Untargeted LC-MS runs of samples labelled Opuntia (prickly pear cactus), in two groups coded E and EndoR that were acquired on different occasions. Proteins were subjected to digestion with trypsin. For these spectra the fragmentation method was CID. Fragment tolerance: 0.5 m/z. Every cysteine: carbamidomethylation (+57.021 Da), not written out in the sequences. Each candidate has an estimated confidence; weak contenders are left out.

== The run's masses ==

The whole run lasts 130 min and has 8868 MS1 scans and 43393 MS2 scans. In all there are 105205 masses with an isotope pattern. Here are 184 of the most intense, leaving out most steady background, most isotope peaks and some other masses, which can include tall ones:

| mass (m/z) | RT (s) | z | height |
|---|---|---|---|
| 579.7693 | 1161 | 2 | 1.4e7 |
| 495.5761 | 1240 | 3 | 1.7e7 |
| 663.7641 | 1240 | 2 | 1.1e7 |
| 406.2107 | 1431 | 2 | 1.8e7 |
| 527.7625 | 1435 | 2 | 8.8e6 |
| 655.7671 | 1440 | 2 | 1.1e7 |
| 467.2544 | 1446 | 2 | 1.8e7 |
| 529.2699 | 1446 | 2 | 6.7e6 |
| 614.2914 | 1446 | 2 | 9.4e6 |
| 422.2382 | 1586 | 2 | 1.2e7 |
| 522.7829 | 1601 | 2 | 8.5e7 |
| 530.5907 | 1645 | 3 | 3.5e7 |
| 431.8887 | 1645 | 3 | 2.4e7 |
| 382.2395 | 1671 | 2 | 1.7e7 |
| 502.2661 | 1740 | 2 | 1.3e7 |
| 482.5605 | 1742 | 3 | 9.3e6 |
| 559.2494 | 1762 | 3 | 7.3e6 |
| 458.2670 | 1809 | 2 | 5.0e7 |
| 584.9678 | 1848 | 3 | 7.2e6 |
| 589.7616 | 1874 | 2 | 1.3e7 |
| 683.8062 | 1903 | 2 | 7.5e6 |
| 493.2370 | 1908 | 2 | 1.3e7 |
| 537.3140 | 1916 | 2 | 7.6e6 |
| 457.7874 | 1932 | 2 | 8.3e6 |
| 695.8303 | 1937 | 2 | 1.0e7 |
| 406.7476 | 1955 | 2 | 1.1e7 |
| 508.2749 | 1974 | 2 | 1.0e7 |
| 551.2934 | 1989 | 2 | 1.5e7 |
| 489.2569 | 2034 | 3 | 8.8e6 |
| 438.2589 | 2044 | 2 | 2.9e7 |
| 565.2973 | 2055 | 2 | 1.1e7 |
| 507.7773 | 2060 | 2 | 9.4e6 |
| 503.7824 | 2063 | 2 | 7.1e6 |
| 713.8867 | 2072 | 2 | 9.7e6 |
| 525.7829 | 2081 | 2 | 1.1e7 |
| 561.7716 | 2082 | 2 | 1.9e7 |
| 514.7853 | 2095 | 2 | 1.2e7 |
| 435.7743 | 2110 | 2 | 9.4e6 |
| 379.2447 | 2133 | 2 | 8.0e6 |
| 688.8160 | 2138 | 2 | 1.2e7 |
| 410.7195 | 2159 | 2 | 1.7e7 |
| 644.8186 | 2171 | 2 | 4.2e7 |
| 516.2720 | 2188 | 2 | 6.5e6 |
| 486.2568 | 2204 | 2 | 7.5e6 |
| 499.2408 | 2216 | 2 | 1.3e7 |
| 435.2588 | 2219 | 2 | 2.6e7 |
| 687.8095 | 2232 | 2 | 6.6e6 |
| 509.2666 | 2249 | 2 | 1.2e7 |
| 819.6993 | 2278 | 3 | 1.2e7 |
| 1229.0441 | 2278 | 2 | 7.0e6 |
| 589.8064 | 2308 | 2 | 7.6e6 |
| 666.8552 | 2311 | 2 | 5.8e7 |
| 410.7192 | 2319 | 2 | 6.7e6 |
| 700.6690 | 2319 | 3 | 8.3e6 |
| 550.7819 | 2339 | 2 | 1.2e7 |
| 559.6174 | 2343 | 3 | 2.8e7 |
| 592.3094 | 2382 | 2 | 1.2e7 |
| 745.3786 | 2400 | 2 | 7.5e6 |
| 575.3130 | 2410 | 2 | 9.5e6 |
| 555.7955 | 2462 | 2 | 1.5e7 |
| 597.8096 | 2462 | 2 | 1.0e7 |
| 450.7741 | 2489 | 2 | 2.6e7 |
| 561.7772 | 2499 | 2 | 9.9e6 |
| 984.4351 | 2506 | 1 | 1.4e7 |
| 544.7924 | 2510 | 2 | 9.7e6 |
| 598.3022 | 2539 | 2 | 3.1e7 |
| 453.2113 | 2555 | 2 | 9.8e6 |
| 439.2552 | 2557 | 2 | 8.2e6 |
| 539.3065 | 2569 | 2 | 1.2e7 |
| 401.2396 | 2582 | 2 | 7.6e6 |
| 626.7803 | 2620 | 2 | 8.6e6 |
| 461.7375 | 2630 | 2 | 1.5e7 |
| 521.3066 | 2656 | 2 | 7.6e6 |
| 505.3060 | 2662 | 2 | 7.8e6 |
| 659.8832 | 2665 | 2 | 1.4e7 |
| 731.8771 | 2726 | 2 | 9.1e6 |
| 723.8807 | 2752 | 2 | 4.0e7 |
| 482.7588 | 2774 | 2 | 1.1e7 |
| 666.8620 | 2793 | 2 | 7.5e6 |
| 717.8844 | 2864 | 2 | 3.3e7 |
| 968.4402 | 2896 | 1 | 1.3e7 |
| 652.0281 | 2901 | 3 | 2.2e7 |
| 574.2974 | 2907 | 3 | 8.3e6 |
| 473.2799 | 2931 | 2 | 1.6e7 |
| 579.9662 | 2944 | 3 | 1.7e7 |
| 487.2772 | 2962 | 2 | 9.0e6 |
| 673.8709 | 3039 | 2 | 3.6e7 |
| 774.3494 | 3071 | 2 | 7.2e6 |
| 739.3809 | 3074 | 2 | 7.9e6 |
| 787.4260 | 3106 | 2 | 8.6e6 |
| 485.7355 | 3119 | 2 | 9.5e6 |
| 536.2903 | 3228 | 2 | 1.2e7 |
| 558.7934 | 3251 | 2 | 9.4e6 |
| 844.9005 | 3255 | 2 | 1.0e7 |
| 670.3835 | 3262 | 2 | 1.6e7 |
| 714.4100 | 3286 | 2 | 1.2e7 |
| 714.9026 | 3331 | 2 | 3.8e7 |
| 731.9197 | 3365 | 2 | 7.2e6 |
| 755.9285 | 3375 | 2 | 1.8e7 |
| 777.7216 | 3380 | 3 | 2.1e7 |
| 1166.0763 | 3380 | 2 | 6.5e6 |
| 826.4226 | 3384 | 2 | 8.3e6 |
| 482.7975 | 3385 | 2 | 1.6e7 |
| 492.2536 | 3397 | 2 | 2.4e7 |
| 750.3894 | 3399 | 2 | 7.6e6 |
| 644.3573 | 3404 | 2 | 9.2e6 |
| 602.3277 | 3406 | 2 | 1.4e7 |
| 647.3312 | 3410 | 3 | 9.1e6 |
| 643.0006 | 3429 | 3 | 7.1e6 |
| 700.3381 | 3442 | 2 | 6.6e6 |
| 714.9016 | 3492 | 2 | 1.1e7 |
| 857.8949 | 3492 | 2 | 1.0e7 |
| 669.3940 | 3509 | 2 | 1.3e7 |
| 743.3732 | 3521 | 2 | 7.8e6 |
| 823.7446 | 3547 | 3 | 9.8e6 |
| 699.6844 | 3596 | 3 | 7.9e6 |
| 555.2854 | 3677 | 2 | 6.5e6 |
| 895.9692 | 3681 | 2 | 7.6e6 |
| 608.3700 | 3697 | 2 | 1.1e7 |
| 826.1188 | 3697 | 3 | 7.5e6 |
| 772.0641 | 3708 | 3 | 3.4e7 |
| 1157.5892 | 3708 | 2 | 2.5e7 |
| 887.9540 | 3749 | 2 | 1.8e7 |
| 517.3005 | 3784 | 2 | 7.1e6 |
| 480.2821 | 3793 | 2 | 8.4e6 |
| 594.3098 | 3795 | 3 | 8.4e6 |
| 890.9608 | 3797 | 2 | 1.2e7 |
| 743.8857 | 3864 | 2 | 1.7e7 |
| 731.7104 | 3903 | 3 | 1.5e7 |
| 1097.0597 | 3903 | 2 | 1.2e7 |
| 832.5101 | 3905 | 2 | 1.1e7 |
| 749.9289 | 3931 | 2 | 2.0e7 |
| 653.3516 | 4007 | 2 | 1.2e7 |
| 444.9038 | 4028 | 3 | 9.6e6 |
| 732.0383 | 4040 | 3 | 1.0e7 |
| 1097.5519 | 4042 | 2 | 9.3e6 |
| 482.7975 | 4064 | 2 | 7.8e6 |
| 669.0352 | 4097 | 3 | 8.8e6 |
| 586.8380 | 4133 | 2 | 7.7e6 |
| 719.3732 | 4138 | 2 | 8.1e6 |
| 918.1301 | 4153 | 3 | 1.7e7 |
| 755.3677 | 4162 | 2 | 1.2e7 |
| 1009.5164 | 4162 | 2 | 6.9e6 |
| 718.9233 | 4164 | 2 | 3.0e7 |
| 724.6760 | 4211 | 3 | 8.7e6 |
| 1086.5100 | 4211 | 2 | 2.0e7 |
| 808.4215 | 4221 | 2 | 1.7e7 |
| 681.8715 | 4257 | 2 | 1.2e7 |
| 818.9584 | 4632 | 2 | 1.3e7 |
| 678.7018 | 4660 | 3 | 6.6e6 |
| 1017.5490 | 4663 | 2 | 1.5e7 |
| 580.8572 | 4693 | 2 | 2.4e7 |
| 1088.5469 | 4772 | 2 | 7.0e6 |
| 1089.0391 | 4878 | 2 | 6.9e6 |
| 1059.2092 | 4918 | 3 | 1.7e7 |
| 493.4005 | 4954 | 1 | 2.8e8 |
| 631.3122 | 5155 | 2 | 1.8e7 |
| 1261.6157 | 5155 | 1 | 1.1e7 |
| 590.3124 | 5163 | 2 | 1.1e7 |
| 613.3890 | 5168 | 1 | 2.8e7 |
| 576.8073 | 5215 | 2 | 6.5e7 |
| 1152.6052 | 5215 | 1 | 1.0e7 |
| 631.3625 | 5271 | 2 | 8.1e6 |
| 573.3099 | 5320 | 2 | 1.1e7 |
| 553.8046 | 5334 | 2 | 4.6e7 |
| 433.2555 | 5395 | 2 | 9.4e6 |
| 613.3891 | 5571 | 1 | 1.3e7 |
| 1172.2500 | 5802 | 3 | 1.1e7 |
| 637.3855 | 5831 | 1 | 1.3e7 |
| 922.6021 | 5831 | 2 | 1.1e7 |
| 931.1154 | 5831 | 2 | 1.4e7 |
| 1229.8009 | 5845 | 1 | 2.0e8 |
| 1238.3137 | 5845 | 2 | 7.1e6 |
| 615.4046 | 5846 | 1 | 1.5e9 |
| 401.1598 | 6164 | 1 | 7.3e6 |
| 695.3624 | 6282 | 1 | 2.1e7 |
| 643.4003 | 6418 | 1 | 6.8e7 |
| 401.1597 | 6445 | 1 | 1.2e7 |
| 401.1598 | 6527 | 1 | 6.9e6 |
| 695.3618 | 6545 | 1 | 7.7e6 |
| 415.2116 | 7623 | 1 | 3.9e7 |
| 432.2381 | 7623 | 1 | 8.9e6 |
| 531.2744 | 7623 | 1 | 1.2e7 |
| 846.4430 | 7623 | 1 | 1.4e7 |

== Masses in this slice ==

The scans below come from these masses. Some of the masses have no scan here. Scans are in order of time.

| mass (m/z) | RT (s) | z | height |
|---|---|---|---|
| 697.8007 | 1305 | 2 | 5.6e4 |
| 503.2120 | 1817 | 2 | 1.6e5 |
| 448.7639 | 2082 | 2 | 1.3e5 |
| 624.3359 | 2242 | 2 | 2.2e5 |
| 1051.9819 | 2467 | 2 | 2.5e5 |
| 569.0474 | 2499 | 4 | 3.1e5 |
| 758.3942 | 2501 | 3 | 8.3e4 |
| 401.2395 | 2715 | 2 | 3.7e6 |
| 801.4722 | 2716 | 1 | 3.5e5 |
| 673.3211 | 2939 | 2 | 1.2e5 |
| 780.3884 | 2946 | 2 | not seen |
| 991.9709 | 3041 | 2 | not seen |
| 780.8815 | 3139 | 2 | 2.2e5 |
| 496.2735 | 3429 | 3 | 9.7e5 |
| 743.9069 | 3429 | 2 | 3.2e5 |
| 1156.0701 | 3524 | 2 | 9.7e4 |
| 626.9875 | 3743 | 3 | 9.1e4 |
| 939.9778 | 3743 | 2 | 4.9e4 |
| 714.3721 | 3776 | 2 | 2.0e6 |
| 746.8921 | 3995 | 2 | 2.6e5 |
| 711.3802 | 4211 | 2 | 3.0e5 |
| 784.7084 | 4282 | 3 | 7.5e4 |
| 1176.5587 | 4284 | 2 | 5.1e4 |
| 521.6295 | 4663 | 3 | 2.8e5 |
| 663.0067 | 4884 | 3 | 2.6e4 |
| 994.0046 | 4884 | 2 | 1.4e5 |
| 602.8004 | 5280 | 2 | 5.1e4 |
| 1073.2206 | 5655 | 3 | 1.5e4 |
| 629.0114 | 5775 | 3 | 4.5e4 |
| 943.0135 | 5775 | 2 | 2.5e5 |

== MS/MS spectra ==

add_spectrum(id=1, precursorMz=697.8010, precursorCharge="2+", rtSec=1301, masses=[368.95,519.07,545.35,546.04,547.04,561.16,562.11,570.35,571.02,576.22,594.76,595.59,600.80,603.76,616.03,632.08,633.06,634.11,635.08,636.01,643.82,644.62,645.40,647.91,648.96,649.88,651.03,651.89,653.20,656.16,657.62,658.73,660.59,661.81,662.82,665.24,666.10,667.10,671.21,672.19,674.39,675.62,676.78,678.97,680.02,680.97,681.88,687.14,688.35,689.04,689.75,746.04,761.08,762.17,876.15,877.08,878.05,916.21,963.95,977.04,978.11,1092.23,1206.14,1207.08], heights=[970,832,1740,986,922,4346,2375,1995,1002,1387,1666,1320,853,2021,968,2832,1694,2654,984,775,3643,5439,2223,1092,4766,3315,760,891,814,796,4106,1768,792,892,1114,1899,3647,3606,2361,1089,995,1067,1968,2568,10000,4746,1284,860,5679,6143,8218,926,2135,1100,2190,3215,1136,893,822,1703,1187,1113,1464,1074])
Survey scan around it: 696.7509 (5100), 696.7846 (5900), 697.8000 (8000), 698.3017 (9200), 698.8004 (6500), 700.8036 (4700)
Fragment annotation:
* 561.16 = y5
* 632.08 = y6
* 761.08 = y7
* 876.15 = y8
* 977.04 = y9
* 546.04 = y10²⁺
* 1206.14 = y11
* 603.76 = y11²⁺
* 519.07 = b5
* 634.11 = b6
* 616.03 = b6-H2O
* 746.04 = b7-NH3
* 689.04 = parent-H2O²⁺
* 635.08 = b6 13C
* 762.17 = y7 13C
* 978.11 = y9 13C
* 1207.08 = y11 13C
Candidates:
- TSDNTDEAGDEIK - 0.99

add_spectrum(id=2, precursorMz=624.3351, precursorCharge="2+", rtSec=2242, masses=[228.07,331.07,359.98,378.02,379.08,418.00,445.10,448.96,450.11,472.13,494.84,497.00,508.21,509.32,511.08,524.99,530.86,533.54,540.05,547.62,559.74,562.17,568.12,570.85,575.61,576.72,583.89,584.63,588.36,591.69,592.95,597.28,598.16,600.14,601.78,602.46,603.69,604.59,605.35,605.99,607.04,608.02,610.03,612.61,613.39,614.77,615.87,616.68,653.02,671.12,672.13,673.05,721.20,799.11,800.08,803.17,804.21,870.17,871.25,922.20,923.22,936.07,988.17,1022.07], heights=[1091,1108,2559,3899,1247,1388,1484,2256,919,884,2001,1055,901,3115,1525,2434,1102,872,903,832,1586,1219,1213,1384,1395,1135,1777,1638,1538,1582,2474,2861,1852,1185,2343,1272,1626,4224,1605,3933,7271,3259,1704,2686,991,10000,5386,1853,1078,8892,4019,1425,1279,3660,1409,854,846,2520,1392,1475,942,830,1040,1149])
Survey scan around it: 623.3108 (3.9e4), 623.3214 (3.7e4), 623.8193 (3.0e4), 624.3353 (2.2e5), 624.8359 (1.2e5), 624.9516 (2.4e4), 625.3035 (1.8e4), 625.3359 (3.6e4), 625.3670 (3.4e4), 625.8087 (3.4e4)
Fragment annotation:
* 331.07 = y3
* 445.10 = y4
* 671.12 = y6
* 799.11 = y7
* 870.17 = y8
* 509.32 = y9²⁺
* 559.74 = y10²⁺
* 378.02 = b3
* 448.96 = b4
* 803.17 = b7
* 988.17 = b9
* 359.98 = b3-H2O
* 379.08 = b3 13C
* 450.11 = b4 13C
* 672.13 = y6 13C
* 800.08 = y7 13C
* 871.25 = y8 13C
Candidates:
- (ac)-STFAKPENALK - 0.99

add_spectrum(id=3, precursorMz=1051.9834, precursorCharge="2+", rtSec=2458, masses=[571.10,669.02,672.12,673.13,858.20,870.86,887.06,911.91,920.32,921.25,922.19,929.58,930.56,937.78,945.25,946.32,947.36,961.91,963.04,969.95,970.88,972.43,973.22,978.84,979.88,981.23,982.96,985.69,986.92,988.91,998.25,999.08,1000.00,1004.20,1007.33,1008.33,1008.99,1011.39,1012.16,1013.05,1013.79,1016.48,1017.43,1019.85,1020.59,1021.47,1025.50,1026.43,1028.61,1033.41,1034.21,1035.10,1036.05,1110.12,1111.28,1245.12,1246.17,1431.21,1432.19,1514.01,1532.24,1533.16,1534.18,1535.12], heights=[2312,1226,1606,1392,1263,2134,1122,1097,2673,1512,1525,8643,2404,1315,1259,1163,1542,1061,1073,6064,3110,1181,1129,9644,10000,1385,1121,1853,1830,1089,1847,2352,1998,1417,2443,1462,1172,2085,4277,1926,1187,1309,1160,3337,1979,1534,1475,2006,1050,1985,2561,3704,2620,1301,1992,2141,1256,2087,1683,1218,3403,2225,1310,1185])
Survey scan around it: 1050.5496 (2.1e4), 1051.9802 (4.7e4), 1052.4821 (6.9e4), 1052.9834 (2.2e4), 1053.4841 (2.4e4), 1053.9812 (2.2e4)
Fragment annotation:
* 571.10 = y6
* 672.12 = y7
* 858.20 = y9
* 937.78 = y18²⁺
* 1245.12 = b11
* 1431.21 = b13
* 1532.24 = b14
* 929.58 = b17²⁺
* 978.84 = b18²⁺
* 1246.17 = b11 13C
* 1432.19 = b13 13C
* 1533.16 = b14 13C
Candidates:
- LDRPADETM(ox)AEGETPEVVGA - 0.90

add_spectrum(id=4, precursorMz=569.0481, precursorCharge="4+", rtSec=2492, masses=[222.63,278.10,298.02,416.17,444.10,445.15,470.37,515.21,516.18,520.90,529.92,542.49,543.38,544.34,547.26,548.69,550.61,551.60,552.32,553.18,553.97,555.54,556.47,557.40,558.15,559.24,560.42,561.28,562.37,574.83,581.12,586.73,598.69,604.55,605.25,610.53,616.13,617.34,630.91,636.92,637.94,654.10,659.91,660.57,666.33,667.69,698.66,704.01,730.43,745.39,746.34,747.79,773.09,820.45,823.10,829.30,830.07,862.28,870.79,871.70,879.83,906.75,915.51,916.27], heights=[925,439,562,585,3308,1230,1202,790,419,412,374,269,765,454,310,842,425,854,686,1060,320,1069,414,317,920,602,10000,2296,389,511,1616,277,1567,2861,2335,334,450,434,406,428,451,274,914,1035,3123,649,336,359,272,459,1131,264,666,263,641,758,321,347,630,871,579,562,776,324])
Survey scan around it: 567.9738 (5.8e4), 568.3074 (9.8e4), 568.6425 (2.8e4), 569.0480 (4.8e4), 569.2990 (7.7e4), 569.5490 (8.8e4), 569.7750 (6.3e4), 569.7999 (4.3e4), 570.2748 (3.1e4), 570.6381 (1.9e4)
Fragment annotation:
* 444.10 = y4
* 222.63 = y4²⁺
* 515.21 = y5
* 470.37 = y9²⁺
* 666.33 = y19³⁺
* 278.10 = b2
* 548.69 = b10²⁺
* 915.51 = b17²⁺
* 445.15 = y4 13C
Candidates:
- YNSPHPTLADHTPILTAPATR - 0.99

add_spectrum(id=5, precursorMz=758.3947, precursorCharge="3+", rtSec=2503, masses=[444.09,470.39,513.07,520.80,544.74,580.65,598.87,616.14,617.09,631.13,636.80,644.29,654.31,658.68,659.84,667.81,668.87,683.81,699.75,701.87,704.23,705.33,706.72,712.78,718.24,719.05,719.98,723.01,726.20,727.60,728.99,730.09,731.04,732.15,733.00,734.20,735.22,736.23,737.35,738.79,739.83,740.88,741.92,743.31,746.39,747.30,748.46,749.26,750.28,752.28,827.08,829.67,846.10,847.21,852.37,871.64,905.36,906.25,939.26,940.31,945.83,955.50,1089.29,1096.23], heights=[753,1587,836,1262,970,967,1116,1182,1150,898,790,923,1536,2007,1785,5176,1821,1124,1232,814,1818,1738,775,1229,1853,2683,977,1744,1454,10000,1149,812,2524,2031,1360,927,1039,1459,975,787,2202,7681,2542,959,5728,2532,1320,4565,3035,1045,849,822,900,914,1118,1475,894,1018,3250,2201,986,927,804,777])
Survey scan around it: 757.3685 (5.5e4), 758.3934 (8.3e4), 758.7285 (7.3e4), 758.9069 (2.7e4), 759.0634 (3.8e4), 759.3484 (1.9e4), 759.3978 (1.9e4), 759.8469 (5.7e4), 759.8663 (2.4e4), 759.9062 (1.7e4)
Fragment annotation:
* 939.26 = y9
* 738.79 = y14²⁺
* 667.81 = b12²⁺
* 940.31 = y9 13C
Candidates:
- YNSPHPTLADHTPILTAPATR - 0.95

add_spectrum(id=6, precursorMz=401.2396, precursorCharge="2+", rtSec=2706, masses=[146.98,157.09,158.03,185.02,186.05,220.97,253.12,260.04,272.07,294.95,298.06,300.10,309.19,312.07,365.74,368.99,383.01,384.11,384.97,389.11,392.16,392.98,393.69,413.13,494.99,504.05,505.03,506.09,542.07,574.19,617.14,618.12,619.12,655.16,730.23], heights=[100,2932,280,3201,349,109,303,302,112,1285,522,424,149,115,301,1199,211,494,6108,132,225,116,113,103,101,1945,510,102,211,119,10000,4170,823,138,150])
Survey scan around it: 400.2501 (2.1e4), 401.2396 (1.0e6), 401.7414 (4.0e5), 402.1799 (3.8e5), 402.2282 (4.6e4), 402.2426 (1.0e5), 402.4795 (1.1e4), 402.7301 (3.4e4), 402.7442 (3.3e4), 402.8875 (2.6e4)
Fragment annotation:
* 146.98 = y1
* 260.04 = y2
* 504.05 = y4
* 617.14 = y5
* 365.74 = y6²⁺
* 185.02 = b2
* 298.06 = b3
* 542.07 = b5
* 655.16 = b6
* 300.10 = y5-H2O²⁺
* 157.09 = a2
* 392.16 = parent-H2O²⁺
* 505.03 = y4 13C
* 618.12 = y5 13C
Candidates:
- ALLDELK - 0.85

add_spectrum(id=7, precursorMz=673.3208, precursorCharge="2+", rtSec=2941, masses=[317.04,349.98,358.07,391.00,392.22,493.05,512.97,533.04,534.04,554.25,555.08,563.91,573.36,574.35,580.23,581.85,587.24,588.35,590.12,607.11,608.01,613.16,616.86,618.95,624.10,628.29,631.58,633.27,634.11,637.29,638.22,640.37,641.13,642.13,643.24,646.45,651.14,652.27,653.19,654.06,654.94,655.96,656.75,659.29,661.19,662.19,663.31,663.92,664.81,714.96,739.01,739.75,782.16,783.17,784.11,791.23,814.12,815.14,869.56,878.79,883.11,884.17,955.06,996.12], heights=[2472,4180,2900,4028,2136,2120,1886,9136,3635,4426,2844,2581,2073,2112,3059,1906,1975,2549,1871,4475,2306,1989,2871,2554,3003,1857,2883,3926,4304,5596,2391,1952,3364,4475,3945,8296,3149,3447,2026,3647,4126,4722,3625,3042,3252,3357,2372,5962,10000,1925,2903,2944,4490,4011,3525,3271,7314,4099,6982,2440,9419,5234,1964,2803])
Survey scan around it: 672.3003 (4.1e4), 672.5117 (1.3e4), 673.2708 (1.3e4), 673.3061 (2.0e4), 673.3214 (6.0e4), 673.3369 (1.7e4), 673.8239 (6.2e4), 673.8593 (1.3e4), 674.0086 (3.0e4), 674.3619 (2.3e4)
Fragment annotation:
* 391.00 = y3
* 782.16 = y6
* 883.11 = y7
* 349.98 = b3
* 663.92 = parent-H2O²⁺
* 884.17 = y7 13C
Candidates:
- YGEITDLYM(ox)PK - 0.95

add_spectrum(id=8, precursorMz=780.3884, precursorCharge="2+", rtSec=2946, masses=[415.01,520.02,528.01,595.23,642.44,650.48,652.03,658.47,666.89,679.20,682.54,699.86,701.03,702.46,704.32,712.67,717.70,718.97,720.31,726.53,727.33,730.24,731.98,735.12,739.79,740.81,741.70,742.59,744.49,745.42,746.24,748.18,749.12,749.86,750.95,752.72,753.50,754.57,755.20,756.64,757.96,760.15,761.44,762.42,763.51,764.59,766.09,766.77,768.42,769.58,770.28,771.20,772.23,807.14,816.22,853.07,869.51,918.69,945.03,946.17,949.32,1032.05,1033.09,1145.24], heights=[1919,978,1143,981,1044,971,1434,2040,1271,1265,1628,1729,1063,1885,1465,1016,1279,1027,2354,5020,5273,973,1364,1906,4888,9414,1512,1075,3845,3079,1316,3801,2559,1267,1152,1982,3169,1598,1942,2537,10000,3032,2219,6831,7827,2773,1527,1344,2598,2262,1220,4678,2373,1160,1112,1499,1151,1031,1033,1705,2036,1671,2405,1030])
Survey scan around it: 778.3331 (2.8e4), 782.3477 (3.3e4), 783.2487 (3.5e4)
Fragment annotation:
* 415.01 = b3
* 744.49 = b6
* 771.20 = parent-H2O²⁺
Candidates:
- VWEISEDGNGNVIK - 0.90

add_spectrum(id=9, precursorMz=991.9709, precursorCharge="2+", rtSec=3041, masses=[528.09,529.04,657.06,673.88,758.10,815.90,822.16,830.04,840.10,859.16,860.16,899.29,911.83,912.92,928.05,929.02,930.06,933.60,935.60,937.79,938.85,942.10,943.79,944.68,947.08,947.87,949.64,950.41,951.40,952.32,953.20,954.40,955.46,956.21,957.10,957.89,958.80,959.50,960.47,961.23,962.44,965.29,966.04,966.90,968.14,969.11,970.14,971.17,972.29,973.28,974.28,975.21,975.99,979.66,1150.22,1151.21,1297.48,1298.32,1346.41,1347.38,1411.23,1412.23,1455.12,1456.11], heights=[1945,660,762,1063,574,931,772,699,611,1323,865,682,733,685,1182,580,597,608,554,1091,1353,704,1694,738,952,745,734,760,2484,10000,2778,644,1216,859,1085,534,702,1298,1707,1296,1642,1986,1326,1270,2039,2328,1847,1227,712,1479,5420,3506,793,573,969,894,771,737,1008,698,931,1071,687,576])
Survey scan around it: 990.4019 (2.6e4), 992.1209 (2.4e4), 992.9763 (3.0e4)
Fragment annotation:
* 528.09 = y5
* 935.60 = y16²⁺
* 529.04 = y5 13C
Candidates:
- LEDDVNFYQTTEPNVAK - 0.70

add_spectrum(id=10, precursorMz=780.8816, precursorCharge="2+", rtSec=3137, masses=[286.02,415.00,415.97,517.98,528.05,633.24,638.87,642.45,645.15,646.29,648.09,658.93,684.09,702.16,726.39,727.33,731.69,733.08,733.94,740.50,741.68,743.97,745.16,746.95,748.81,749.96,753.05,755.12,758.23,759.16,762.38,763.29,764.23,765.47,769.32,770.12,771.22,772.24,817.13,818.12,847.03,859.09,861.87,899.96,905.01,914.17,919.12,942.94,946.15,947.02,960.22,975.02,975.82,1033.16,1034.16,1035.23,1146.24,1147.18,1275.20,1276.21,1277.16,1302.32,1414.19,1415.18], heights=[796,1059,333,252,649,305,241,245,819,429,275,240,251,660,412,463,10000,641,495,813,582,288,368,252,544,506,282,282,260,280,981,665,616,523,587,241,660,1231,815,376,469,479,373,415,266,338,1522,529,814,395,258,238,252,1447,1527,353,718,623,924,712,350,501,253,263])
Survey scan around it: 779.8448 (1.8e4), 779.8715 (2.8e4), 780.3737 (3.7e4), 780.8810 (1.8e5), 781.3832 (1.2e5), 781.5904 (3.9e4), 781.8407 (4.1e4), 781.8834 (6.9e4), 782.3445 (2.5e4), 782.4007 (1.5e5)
Fragment annotation:
* 645.15 = y6
* 702.16 = y7
* 817.13 = y8
* 946.15 = y9
* 1033.16 = y10
* 1146.24 = y11
* 1275.20 = y12
* 731.69 = y13²⁺
* 286.02 = b2
* 415.00 = b3
* 528.05 = b4
* 859.09 = b7
* 415.97 = b3 13C
* 646.29 = y6 13C
* 818.12 = y8 13C
* 947.02 = y9 13C
* 1147.18 = y11 13C
* 1276.21 = y12 13C
Candidates:
- VWEISEDGN(deam)GNVIK - 0.70
- VWEISEDGNGN(deam)VIK - 0.25
Positional isomers that this scan does not fully resolve.

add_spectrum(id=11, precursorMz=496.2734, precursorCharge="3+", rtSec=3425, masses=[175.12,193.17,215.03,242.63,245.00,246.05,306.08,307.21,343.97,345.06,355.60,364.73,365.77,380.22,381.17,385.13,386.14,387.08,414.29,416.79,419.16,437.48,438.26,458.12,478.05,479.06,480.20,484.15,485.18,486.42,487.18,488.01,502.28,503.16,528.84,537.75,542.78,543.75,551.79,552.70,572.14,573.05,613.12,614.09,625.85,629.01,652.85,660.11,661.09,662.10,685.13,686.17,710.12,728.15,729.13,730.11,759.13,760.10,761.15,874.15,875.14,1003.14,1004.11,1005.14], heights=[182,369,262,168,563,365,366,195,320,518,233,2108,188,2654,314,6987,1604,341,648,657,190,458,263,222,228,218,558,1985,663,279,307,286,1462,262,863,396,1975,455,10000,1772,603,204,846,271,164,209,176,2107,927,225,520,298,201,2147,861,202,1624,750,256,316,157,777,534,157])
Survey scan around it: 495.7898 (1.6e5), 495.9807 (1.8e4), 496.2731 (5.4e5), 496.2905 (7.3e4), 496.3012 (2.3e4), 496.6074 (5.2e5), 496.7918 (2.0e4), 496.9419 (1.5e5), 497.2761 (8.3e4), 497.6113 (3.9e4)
Fragment annotation:
* 385.13 = y3
* 484.15 = y4
* 613.12 = y5
* 728.15 = y6
* 364.73 = y6²⁺
* 660.11 = b5
* 759.13 = b6
* 380.22 = b6²⁺
* 874.15 = b7
* 437.48 = b7²⁺
* 502.28 = b8²⁺
* 551.79 = b9²⁺
* 710.12 = y6-H2O
* 542.78 = b9-H2O²⁺
* 386.14 = y3 13C
* 485.18 = y4 13C
* 614.09 = y5 13C
* 661.09 = b5 13C
* 729.13 = y6 13C
* 760.10 = b6 13C
* 875.14 = b7 13C
Candidates:
- HIVFYVDEVPIR - 0.99

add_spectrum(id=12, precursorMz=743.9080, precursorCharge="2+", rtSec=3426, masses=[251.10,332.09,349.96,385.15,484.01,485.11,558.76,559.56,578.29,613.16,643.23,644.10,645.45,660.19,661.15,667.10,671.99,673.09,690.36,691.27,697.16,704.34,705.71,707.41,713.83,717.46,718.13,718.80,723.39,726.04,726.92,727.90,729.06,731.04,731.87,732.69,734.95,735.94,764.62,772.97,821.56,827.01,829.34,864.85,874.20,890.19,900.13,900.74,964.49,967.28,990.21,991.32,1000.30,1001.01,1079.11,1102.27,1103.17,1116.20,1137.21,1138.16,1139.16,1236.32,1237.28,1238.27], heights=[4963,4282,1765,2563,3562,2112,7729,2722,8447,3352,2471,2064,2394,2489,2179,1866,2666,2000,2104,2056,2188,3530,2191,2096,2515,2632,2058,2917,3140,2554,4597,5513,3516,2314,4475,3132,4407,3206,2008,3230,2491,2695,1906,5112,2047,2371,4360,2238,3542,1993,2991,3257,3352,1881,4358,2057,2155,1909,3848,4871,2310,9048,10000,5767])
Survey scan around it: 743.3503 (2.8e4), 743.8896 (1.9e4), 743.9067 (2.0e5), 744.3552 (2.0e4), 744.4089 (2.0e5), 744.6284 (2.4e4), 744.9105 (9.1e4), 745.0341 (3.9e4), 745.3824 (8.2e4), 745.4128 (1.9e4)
Same neutral mass as scan 11, at another charge and at about the same time. Shared peaks include scan 11's b5, b7, y3, y4, y5 and y6.
Fragment annotation:
* 385.15 = y3
* 484.01 = y4
* 613.16 = y5
* 727.90 = y6
* 827.01 = y7
* 990.21 = y8
* 1137.21 = y9
* 1236.32 = y10
* 251.10 = b2
* 349.96 = b3
* 660.19 = b5
* 874.20 = b7
* 1102.27 = b9
* 734.95 = parent-H2O²⁺
Candidates:
- HIVFYVDEVPIR - 0.99

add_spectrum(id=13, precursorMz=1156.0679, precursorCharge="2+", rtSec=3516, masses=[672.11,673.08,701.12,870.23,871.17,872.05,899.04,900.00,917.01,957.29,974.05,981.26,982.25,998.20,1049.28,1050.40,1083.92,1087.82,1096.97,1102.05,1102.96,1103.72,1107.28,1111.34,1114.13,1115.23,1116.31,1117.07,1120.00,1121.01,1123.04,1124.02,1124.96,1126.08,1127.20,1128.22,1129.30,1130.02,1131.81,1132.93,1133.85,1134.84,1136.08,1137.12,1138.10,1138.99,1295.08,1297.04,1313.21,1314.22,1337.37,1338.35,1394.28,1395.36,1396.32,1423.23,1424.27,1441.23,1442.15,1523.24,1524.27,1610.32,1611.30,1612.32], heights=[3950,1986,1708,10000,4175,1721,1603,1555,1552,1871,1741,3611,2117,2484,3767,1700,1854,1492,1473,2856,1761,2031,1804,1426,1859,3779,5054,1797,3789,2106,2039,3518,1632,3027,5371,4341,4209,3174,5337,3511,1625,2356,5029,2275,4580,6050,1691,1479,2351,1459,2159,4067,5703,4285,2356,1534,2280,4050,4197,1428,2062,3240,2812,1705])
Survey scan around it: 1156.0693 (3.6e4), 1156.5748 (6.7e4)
Fragment annotation:
* 672.11 = y6
* 870.23 = y8
* 998.20 = y9
* 1127.20 = y10
* 1337.37 = y12
* 1394.28 = y13
* 701.12 = b7
* 917.01 = b9
* 974.05 = b10
* 1313.21 = b13
* 1441.23 = b14
* 899.04 = b9-H2O
* 1423.23 = b14-H2O
* 1424.27 = b14-NH3
* 871.17 = y8 13C
* 1128.22 = y10 13C
* 1314.22 = b13 13C
* 1395.36 = y13 13C
* 1442.15 = b14 13C
Candidates:
- DVGDSNLSEGPIEQPTPLSEVK - 0.90

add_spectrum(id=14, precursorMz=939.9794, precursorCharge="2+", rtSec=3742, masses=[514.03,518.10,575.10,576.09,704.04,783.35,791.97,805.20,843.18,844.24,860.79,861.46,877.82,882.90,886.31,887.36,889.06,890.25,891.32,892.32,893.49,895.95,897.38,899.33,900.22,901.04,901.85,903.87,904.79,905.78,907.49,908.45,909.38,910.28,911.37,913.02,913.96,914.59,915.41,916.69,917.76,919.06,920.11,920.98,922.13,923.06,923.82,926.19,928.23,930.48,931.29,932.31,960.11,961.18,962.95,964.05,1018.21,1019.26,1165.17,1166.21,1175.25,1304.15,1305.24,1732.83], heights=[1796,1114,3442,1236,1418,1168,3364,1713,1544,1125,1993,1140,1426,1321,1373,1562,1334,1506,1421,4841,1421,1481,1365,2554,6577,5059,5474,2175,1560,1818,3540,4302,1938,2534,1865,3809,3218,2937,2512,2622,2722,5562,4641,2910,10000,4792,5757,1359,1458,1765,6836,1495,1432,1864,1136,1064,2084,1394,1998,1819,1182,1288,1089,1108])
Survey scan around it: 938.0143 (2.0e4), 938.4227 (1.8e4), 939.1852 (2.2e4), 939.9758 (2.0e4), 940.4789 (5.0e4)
Fragment annotation:
* 518.10 = y5
* 575.10 = y6
* 704.04 = y7
* 805.20 = y8
* 919.06 = y9
* 1018.21 = y10
* 1165.17 = y11
* 514.03 = b5
* 960.11 = b9
* 1175.25 = b11
* 843.18 = b8-H2O
* 576.09 = y6 13C
* 1019.26 = y10 13C
* 1166.21 = y11 13C
Candidates:
- TVEALAEFVNTEGGTNVK - 0.99

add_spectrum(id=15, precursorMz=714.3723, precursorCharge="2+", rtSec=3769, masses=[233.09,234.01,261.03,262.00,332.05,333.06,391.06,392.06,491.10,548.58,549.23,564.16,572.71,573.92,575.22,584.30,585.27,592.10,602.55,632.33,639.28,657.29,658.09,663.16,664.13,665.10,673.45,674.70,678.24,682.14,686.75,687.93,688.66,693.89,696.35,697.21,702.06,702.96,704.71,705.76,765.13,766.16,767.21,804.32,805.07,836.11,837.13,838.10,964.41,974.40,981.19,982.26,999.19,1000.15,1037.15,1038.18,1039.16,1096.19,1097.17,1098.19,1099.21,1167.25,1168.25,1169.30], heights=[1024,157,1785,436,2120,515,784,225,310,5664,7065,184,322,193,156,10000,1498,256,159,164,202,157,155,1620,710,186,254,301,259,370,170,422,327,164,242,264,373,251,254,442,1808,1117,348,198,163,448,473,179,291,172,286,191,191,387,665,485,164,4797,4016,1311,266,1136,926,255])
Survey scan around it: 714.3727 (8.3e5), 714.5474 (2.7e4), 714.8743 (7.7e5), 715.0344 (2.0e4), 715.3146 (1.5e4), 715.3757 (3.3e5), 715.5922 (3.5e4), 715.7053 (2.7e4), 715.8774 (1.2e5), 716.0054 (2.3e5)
Fragment annotation:
* 391.06 = y3
* 765.13 = y6
* 836.11 = y7
* 1096.19 = y9
* 549.23 = y9²⁺
* 1167.25 = y10
* 584.30 = y10²⁺
* 261.03 = b2
* 332.05 = b3
* 592.10 = b5
* 663.16 = b6
* 1037.15 = b9
* 233.09 = a2
* 392.06 = y3 13C
* 664.13 = b6 13C
* 766.16 = y6 13C
* 1038.18 = b9 13C
* 1097.17 = y9 13C
* 1168.25 = y10 13C
Candidates:
- LFAPYAPNYPFK - 0.99

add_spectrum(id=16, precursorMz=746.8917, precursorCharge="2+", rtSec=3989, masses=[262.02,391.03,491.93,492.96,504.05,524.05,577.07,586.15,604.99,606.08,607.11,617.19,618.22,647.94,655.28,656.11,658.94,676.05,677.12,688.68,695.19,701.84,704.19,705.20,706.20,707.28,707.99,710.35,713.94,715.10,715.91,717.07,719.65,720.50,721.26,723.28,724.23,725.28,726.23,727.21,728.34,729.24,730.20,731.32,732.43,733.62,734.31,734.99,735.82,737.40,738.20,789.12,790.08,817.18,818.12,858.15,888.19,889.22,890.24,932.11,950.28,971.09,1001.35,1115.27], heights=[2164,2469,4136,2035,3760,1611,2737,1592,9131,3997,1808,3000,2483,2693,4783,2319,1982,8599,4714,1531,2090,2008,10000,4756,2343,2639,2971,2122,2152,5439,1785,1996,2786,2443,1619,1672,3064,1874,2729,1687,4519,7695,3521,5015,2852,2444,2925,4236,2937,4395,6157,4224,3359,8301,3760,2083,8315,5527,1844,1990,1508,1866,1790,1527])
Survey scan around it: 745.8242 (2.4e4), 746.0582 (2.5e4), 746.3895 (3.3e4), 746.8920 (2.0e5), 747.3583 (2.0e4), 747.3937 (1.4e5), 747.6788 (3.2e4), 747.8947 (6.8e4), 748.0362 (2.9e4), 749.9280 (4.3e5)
Fragment annotation: -
Candidates: no reliable match

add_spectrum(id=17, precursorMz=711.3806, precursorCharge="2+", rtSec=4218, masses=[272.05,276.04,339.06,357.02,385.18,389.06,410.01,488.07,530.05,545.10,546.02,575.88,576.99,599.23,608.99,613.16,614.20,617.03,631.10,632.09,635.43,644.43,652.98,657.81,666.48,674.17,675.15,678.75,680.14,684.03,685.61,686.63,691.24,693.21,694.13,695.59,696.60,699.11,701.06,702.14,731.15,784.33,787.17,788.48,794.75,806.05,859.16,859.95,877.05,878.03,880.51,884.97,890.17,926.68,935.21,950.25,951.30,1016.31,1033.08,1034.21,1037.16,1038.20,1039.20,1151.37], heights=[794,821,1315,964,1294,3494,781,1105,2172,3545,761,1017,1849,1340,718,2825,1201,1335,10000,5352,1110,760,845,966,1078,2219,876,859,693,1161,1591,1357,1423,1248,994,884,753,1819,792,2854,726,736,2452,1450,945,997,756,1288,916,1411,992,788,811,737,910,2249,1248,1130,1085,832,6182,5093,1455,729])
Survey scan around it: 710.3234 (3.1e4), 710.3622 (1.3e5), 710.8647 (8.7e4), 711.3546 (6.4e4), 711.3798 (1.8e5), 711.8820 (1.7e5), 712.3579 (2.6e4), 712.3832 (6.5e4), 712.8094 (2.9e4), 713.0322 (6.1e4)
Fragment annotation:
* 276.04 = y2
* 389.06 = y3
* 488.07 = y4
* 545.10 = y5
* 674.17 = y6
* 787.17 = y7
* 950.25 = y8
* 1037.16 = y9
* 575.88 = y10²⁺
* 272.05 = b3
* 877.05 = b8
* 617.03 = b6-H2O
* 731.15 = b7-NH3
* 859.16 = b8-H2O
* 357.02 = a4
* 385.18 = b4 or y7-H2O²⁺
* 702.14 = parent-H2O²⁺
* 546.02 = y5 13C
* 675.15 = y6 13C
* 951.30 = y8 13C
* 1038.20 = y9 13C
Candidates:
- EAAISYLEGVIEK - 0.99

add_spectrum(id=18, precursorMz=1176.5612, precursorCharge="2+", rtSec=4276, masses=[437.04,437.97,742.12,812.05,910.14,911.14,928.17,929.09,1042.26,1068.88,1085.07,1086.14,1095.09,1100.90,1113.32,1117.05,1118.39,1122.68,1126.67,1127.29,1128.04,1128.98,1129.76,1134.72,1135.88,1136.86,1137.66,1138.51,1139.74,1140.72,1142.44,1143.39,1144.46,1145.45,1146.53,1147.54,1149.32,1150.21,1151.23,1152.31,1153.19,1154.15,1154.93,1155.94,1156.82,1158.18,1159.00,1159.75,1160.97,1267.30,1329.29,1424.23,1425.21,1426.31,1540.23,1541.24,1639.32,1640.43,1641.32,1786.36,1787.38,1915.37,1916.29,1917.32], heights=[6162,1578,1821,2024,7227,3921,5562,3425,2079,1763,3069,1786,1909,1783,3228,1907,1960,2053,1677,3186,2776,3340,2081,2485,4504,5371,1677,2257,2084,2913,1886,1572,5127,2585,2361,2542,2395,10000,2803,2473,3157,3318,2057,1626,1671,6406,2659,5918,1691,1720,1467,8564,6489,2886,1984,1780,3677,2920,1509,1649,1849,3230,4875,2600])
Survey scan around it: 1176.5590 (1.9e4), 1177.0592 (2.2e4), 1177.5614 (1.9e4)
Fragment annotation: -
Candidates: unidentified

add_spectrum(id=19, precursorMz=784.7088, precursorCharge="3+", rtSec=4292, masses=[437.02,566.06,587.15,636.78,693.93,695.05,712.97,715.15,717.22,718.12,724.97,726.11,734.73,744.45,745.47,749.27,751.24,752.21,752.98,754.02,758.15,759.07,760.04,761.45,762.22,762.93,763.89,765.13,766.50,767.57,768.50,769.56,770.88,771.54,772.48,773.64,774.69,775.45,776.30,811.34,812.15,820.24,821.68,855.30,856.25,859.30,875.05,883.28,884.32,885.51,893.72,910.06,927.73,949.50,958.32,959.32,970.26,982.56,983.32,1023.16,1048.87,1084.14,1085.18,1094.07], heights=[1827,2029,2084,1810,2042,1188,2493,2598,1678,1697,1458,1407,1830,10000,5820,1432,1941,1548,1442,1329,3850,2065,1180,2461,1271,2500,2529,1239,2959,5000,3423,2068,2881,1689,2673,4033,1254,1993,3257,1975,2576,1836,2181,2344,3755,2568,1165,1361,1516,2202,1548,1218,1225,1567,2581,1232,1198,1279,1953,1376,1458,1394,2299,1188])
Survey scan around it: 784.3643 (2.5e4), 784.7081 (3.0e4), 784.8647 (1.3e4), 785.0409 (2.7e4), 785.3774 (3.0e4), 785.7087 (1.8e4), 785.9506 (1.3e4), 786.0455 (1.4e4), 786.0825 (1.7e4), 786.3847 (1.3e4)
Fragment annotation:
* 437.02 = y4
* 566.06 = y5
* 712.97 = y6
* 812.15 = y7
* 883.28 = y8
* 1085.18 = y10
* 770.88 = b14²⁺
* 820.24 = b15²⁺
* 893.72 = b16²⁺
* 958.32 = b17²⁺
* 1094.07 = b20²⁺
Candidates:
- AYHEQISVPEITTAVFEPSSM(ox) - 0.35
- AYHEQLSVPEITTAVFEPSSM(ox) - 0.35
Mass alone cannot separate the I and L versions.

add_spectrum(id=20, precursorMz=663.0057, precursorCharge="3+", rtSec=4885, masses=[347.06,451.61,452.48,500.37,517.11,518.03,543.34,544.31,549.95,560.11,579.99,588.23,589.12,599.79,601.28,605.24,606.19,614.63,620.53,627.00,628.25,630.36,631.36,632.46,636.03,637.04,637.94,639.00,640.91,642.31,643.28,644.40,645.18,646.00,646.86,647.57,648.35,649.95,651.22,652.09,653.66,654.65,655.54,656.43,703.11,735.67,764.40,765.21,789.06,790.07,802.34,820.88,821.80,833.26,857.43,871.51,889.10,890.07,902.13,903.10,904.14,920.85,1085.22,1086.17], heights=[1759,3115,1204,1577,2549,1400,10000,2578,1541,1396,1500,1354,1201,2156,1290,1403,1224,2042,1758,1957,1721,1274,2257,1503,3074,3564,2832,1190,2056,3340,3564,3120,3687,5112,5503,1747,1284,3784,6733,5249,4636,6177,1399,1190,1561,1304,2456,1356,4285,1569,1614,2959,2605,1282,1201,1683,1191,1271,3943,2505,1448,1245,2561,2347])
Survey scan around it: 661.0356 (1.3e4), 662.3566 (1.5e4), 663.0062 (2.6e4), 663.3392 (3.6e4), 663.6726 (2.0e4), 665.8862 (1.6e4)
Fragment annotation:
* 347.06 = y3
* 517.11 = y5
* 703.11 = y6
* 889.10 = y7
* 1085.22 = y9
* 543.34 = y9²⁺
* 599.79 = y10²⁺
* 789.06 = b8
* 902.13 = b9
* 451.61 = b9²⁺
* 643.28 = b12²⁺
* 735.67 = b13²⁺
* 764.40 = b14²⁺
* 820.88 = b15²⁺
* 920.85 = b17²⁺
* 790.07 = b8 13C
* 903.10 = b9 13C
Candidates:
- LM(ox)GADGVELPVWWGIAEK - 0.90

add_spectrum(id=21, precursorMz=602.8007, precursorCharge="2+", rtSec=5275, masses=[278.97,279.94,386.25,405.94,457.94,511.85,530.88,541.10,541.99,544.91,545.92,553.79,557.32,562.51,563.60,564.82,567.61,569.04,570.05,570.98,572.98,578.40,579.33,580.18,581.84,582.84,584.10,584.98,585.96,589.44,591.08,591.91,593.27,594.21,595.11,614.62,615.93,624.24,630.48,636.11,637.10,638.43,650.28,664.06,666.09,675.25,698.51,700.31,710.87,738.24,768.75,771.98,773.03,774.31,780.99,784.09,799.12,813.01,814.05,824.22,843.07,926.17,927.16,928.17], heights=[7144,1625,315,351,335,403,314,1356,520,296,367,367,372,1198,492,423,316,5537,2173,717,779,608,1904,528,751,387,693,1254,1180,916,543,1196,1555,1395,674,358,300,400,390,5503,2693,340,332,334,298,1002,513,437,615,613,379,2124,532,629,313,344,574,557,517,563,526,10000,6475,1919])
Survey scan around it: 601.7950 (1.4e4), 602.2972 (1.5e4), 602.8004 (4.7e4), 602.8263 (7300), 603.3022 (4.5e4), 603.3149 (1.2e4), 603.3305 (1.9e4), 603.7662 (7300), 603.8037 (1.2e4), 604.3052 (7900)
Fragment annotation:
* 278.97 = y2
* 636.11 = y5
* 405.94 = b3
* 569.04 = b4
* 666.09 = b5
* 926.17 = b7
* 541.10 = a4
* 570.05 = b4 13C
* 637.10 = y5 13C
* 927.16 = b7 13C
Candidates:
- YELYPFIPY - 0.85

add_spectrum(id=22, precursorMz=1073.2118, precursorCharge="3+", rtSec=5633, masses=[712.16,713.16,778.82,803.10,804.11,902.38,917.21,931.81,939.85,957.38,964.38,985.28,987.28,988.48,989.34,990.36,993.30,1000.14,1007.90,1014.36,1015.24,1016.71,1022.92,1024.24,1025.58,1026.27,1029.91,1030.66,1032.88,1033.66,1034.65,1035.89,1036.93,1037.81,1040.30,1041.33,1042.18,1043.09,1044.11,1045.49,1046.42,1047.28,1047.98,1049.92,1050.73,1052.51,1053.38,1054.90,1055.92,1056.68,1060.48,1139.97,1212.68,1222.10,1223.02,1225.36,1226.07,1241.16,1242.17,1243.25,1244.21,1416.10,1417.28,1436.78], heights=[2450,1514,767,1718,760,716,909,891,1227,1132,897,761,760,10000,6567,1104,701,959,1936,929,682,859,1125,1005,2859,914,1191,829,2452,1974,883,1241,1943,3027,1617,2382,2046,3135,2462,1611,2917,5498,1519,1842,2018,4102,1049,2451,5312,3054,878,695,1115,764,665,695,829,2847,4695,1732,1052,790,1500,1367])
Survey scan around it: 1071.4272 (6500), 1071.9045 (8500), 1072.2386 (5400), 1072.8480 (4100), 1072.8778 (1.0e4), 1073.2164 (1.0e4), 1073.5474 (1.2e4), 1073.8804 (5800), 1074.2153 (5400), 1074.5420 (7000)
Fragment annotation: -
Candidates: none found

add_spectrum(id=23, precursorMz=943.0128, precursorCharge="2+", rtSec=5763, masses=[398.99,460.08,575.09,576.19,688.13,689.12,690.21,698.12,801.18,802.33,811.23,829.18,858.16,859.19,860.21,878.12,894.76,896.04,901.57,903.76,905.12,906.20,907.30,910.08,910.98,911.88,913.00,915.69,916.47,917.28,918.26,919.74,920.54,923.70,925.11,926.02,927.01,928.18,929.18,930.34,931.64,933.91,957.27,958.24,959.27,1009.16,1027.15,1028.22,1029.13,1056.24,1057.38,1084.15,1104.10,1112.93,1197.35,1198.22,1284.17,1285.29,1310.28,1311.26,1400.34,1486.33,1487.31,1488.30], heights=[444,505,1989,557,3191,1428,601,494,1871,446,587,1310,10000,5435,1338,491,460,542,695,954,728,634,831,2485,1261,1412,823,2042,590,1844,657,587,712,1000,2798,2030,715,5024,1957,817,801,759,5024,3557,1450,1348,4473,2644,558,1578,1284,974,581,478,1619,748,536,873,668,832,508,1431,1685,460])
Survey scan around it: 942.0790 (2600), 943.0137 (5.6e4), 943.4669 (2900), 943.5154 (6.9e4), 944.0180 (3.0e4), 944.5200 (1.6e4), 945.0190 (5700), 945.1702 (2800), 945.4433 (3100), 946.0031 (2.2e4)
Fragment annotation:
* 460.08 = y4
* 575.09 = y5
* 688.13 = y6
* 801.18 = y7
* 858.16 = y8
* 957.27 = y9
* 398.99 = b4
* 829.18 = b8
* 928.18 = b9
* 1027.15 = b10
* 1084.15 = b11
* 1197.35 = b12
* 698.12 = b7-H2O
* 811.23 = b8-H2O
* 1009.16 = b10-H2O
* 1056.24 = y10 or a11
* 933.91 = parent-H2O²⁺
* 576.19 = y5 13C
* 689.12 = y6 13C
* 802.33 = y7 13C
* 859.19 = y8 13C
* 929.18 = b9 13C
* 958.24 = y9 13C
* 1028.22 = b10 13C
* 1198.22 = b12 13C
Candidates:
- GELVSDDLVVGIIDEALK - 0.90

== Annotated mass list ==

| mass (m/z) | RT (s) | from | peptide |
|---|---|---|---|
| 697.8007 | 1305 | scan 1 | TSDNTDEAGDEIK |
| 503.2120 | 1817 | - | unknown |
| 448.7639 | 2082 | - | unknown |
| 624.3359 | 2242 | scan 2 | (ac)-STFAKPENALK |
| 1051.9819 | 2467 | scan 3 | LDRPADETM(ox)AEGETPEVVGA |
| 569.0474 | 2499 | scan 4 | YNSPHPTLADHTPILTAPATR |
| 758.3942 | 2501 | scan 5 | YNSPHPTLADHTPILTAPATR |
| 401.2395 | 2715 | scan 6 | ALLDELK |
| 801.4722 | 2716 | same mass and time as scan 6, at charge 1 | ALLDELK |
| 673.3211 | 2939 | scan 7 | YGEITDLYM(ox)PK |
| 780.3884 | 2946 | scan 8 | VWEISEDGNGNVIK |
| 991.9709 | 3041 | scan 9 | LEDDVNFYQTTEPNVAK (uncertain) |
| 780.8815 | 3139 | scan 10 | VWEISEDGN(deam)GNVIK (site uncertain) |
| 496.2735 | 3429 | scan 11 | HIVFYVDEVPIR |
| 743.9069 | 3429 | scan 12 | HIVFYVDEVPIR |
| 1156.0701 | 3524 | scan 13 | DVGDSNLSEGPIEQPTPLSEVK |
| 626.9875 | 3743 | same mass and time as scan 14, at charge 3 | TVEALAEFVNTEGGTNVK |
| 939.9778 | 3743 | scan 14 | TVEALAEFVNTEGGTNVK |
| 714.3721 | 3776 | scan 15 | LFAPYAPNYPFK |
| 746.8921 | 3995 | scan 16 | unknown |
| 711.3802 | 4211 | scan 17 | EAAISYLEGVIEK |
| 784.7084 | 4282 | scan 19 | AYHEQISVPEITTAVFEPSSM(ox) (only a guess) |
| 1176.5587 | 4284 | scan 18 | unknown |
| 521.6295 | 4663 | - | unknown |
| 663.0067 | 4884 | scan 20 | LM(ox)GADGVELPVWWGIAEK |
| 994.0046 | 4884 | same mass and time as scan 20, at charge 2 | LM(ox)GADGVELPVWWGIAEK |
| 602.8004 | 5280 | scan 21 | YELYPFIPY |
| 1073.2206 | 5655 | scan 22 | unknown |
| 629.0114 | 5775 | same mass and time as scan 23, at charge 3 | GELVSDDLVVGIIDEALK |
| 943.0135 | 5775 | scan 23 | GELVSDDLVVGIIDEALK |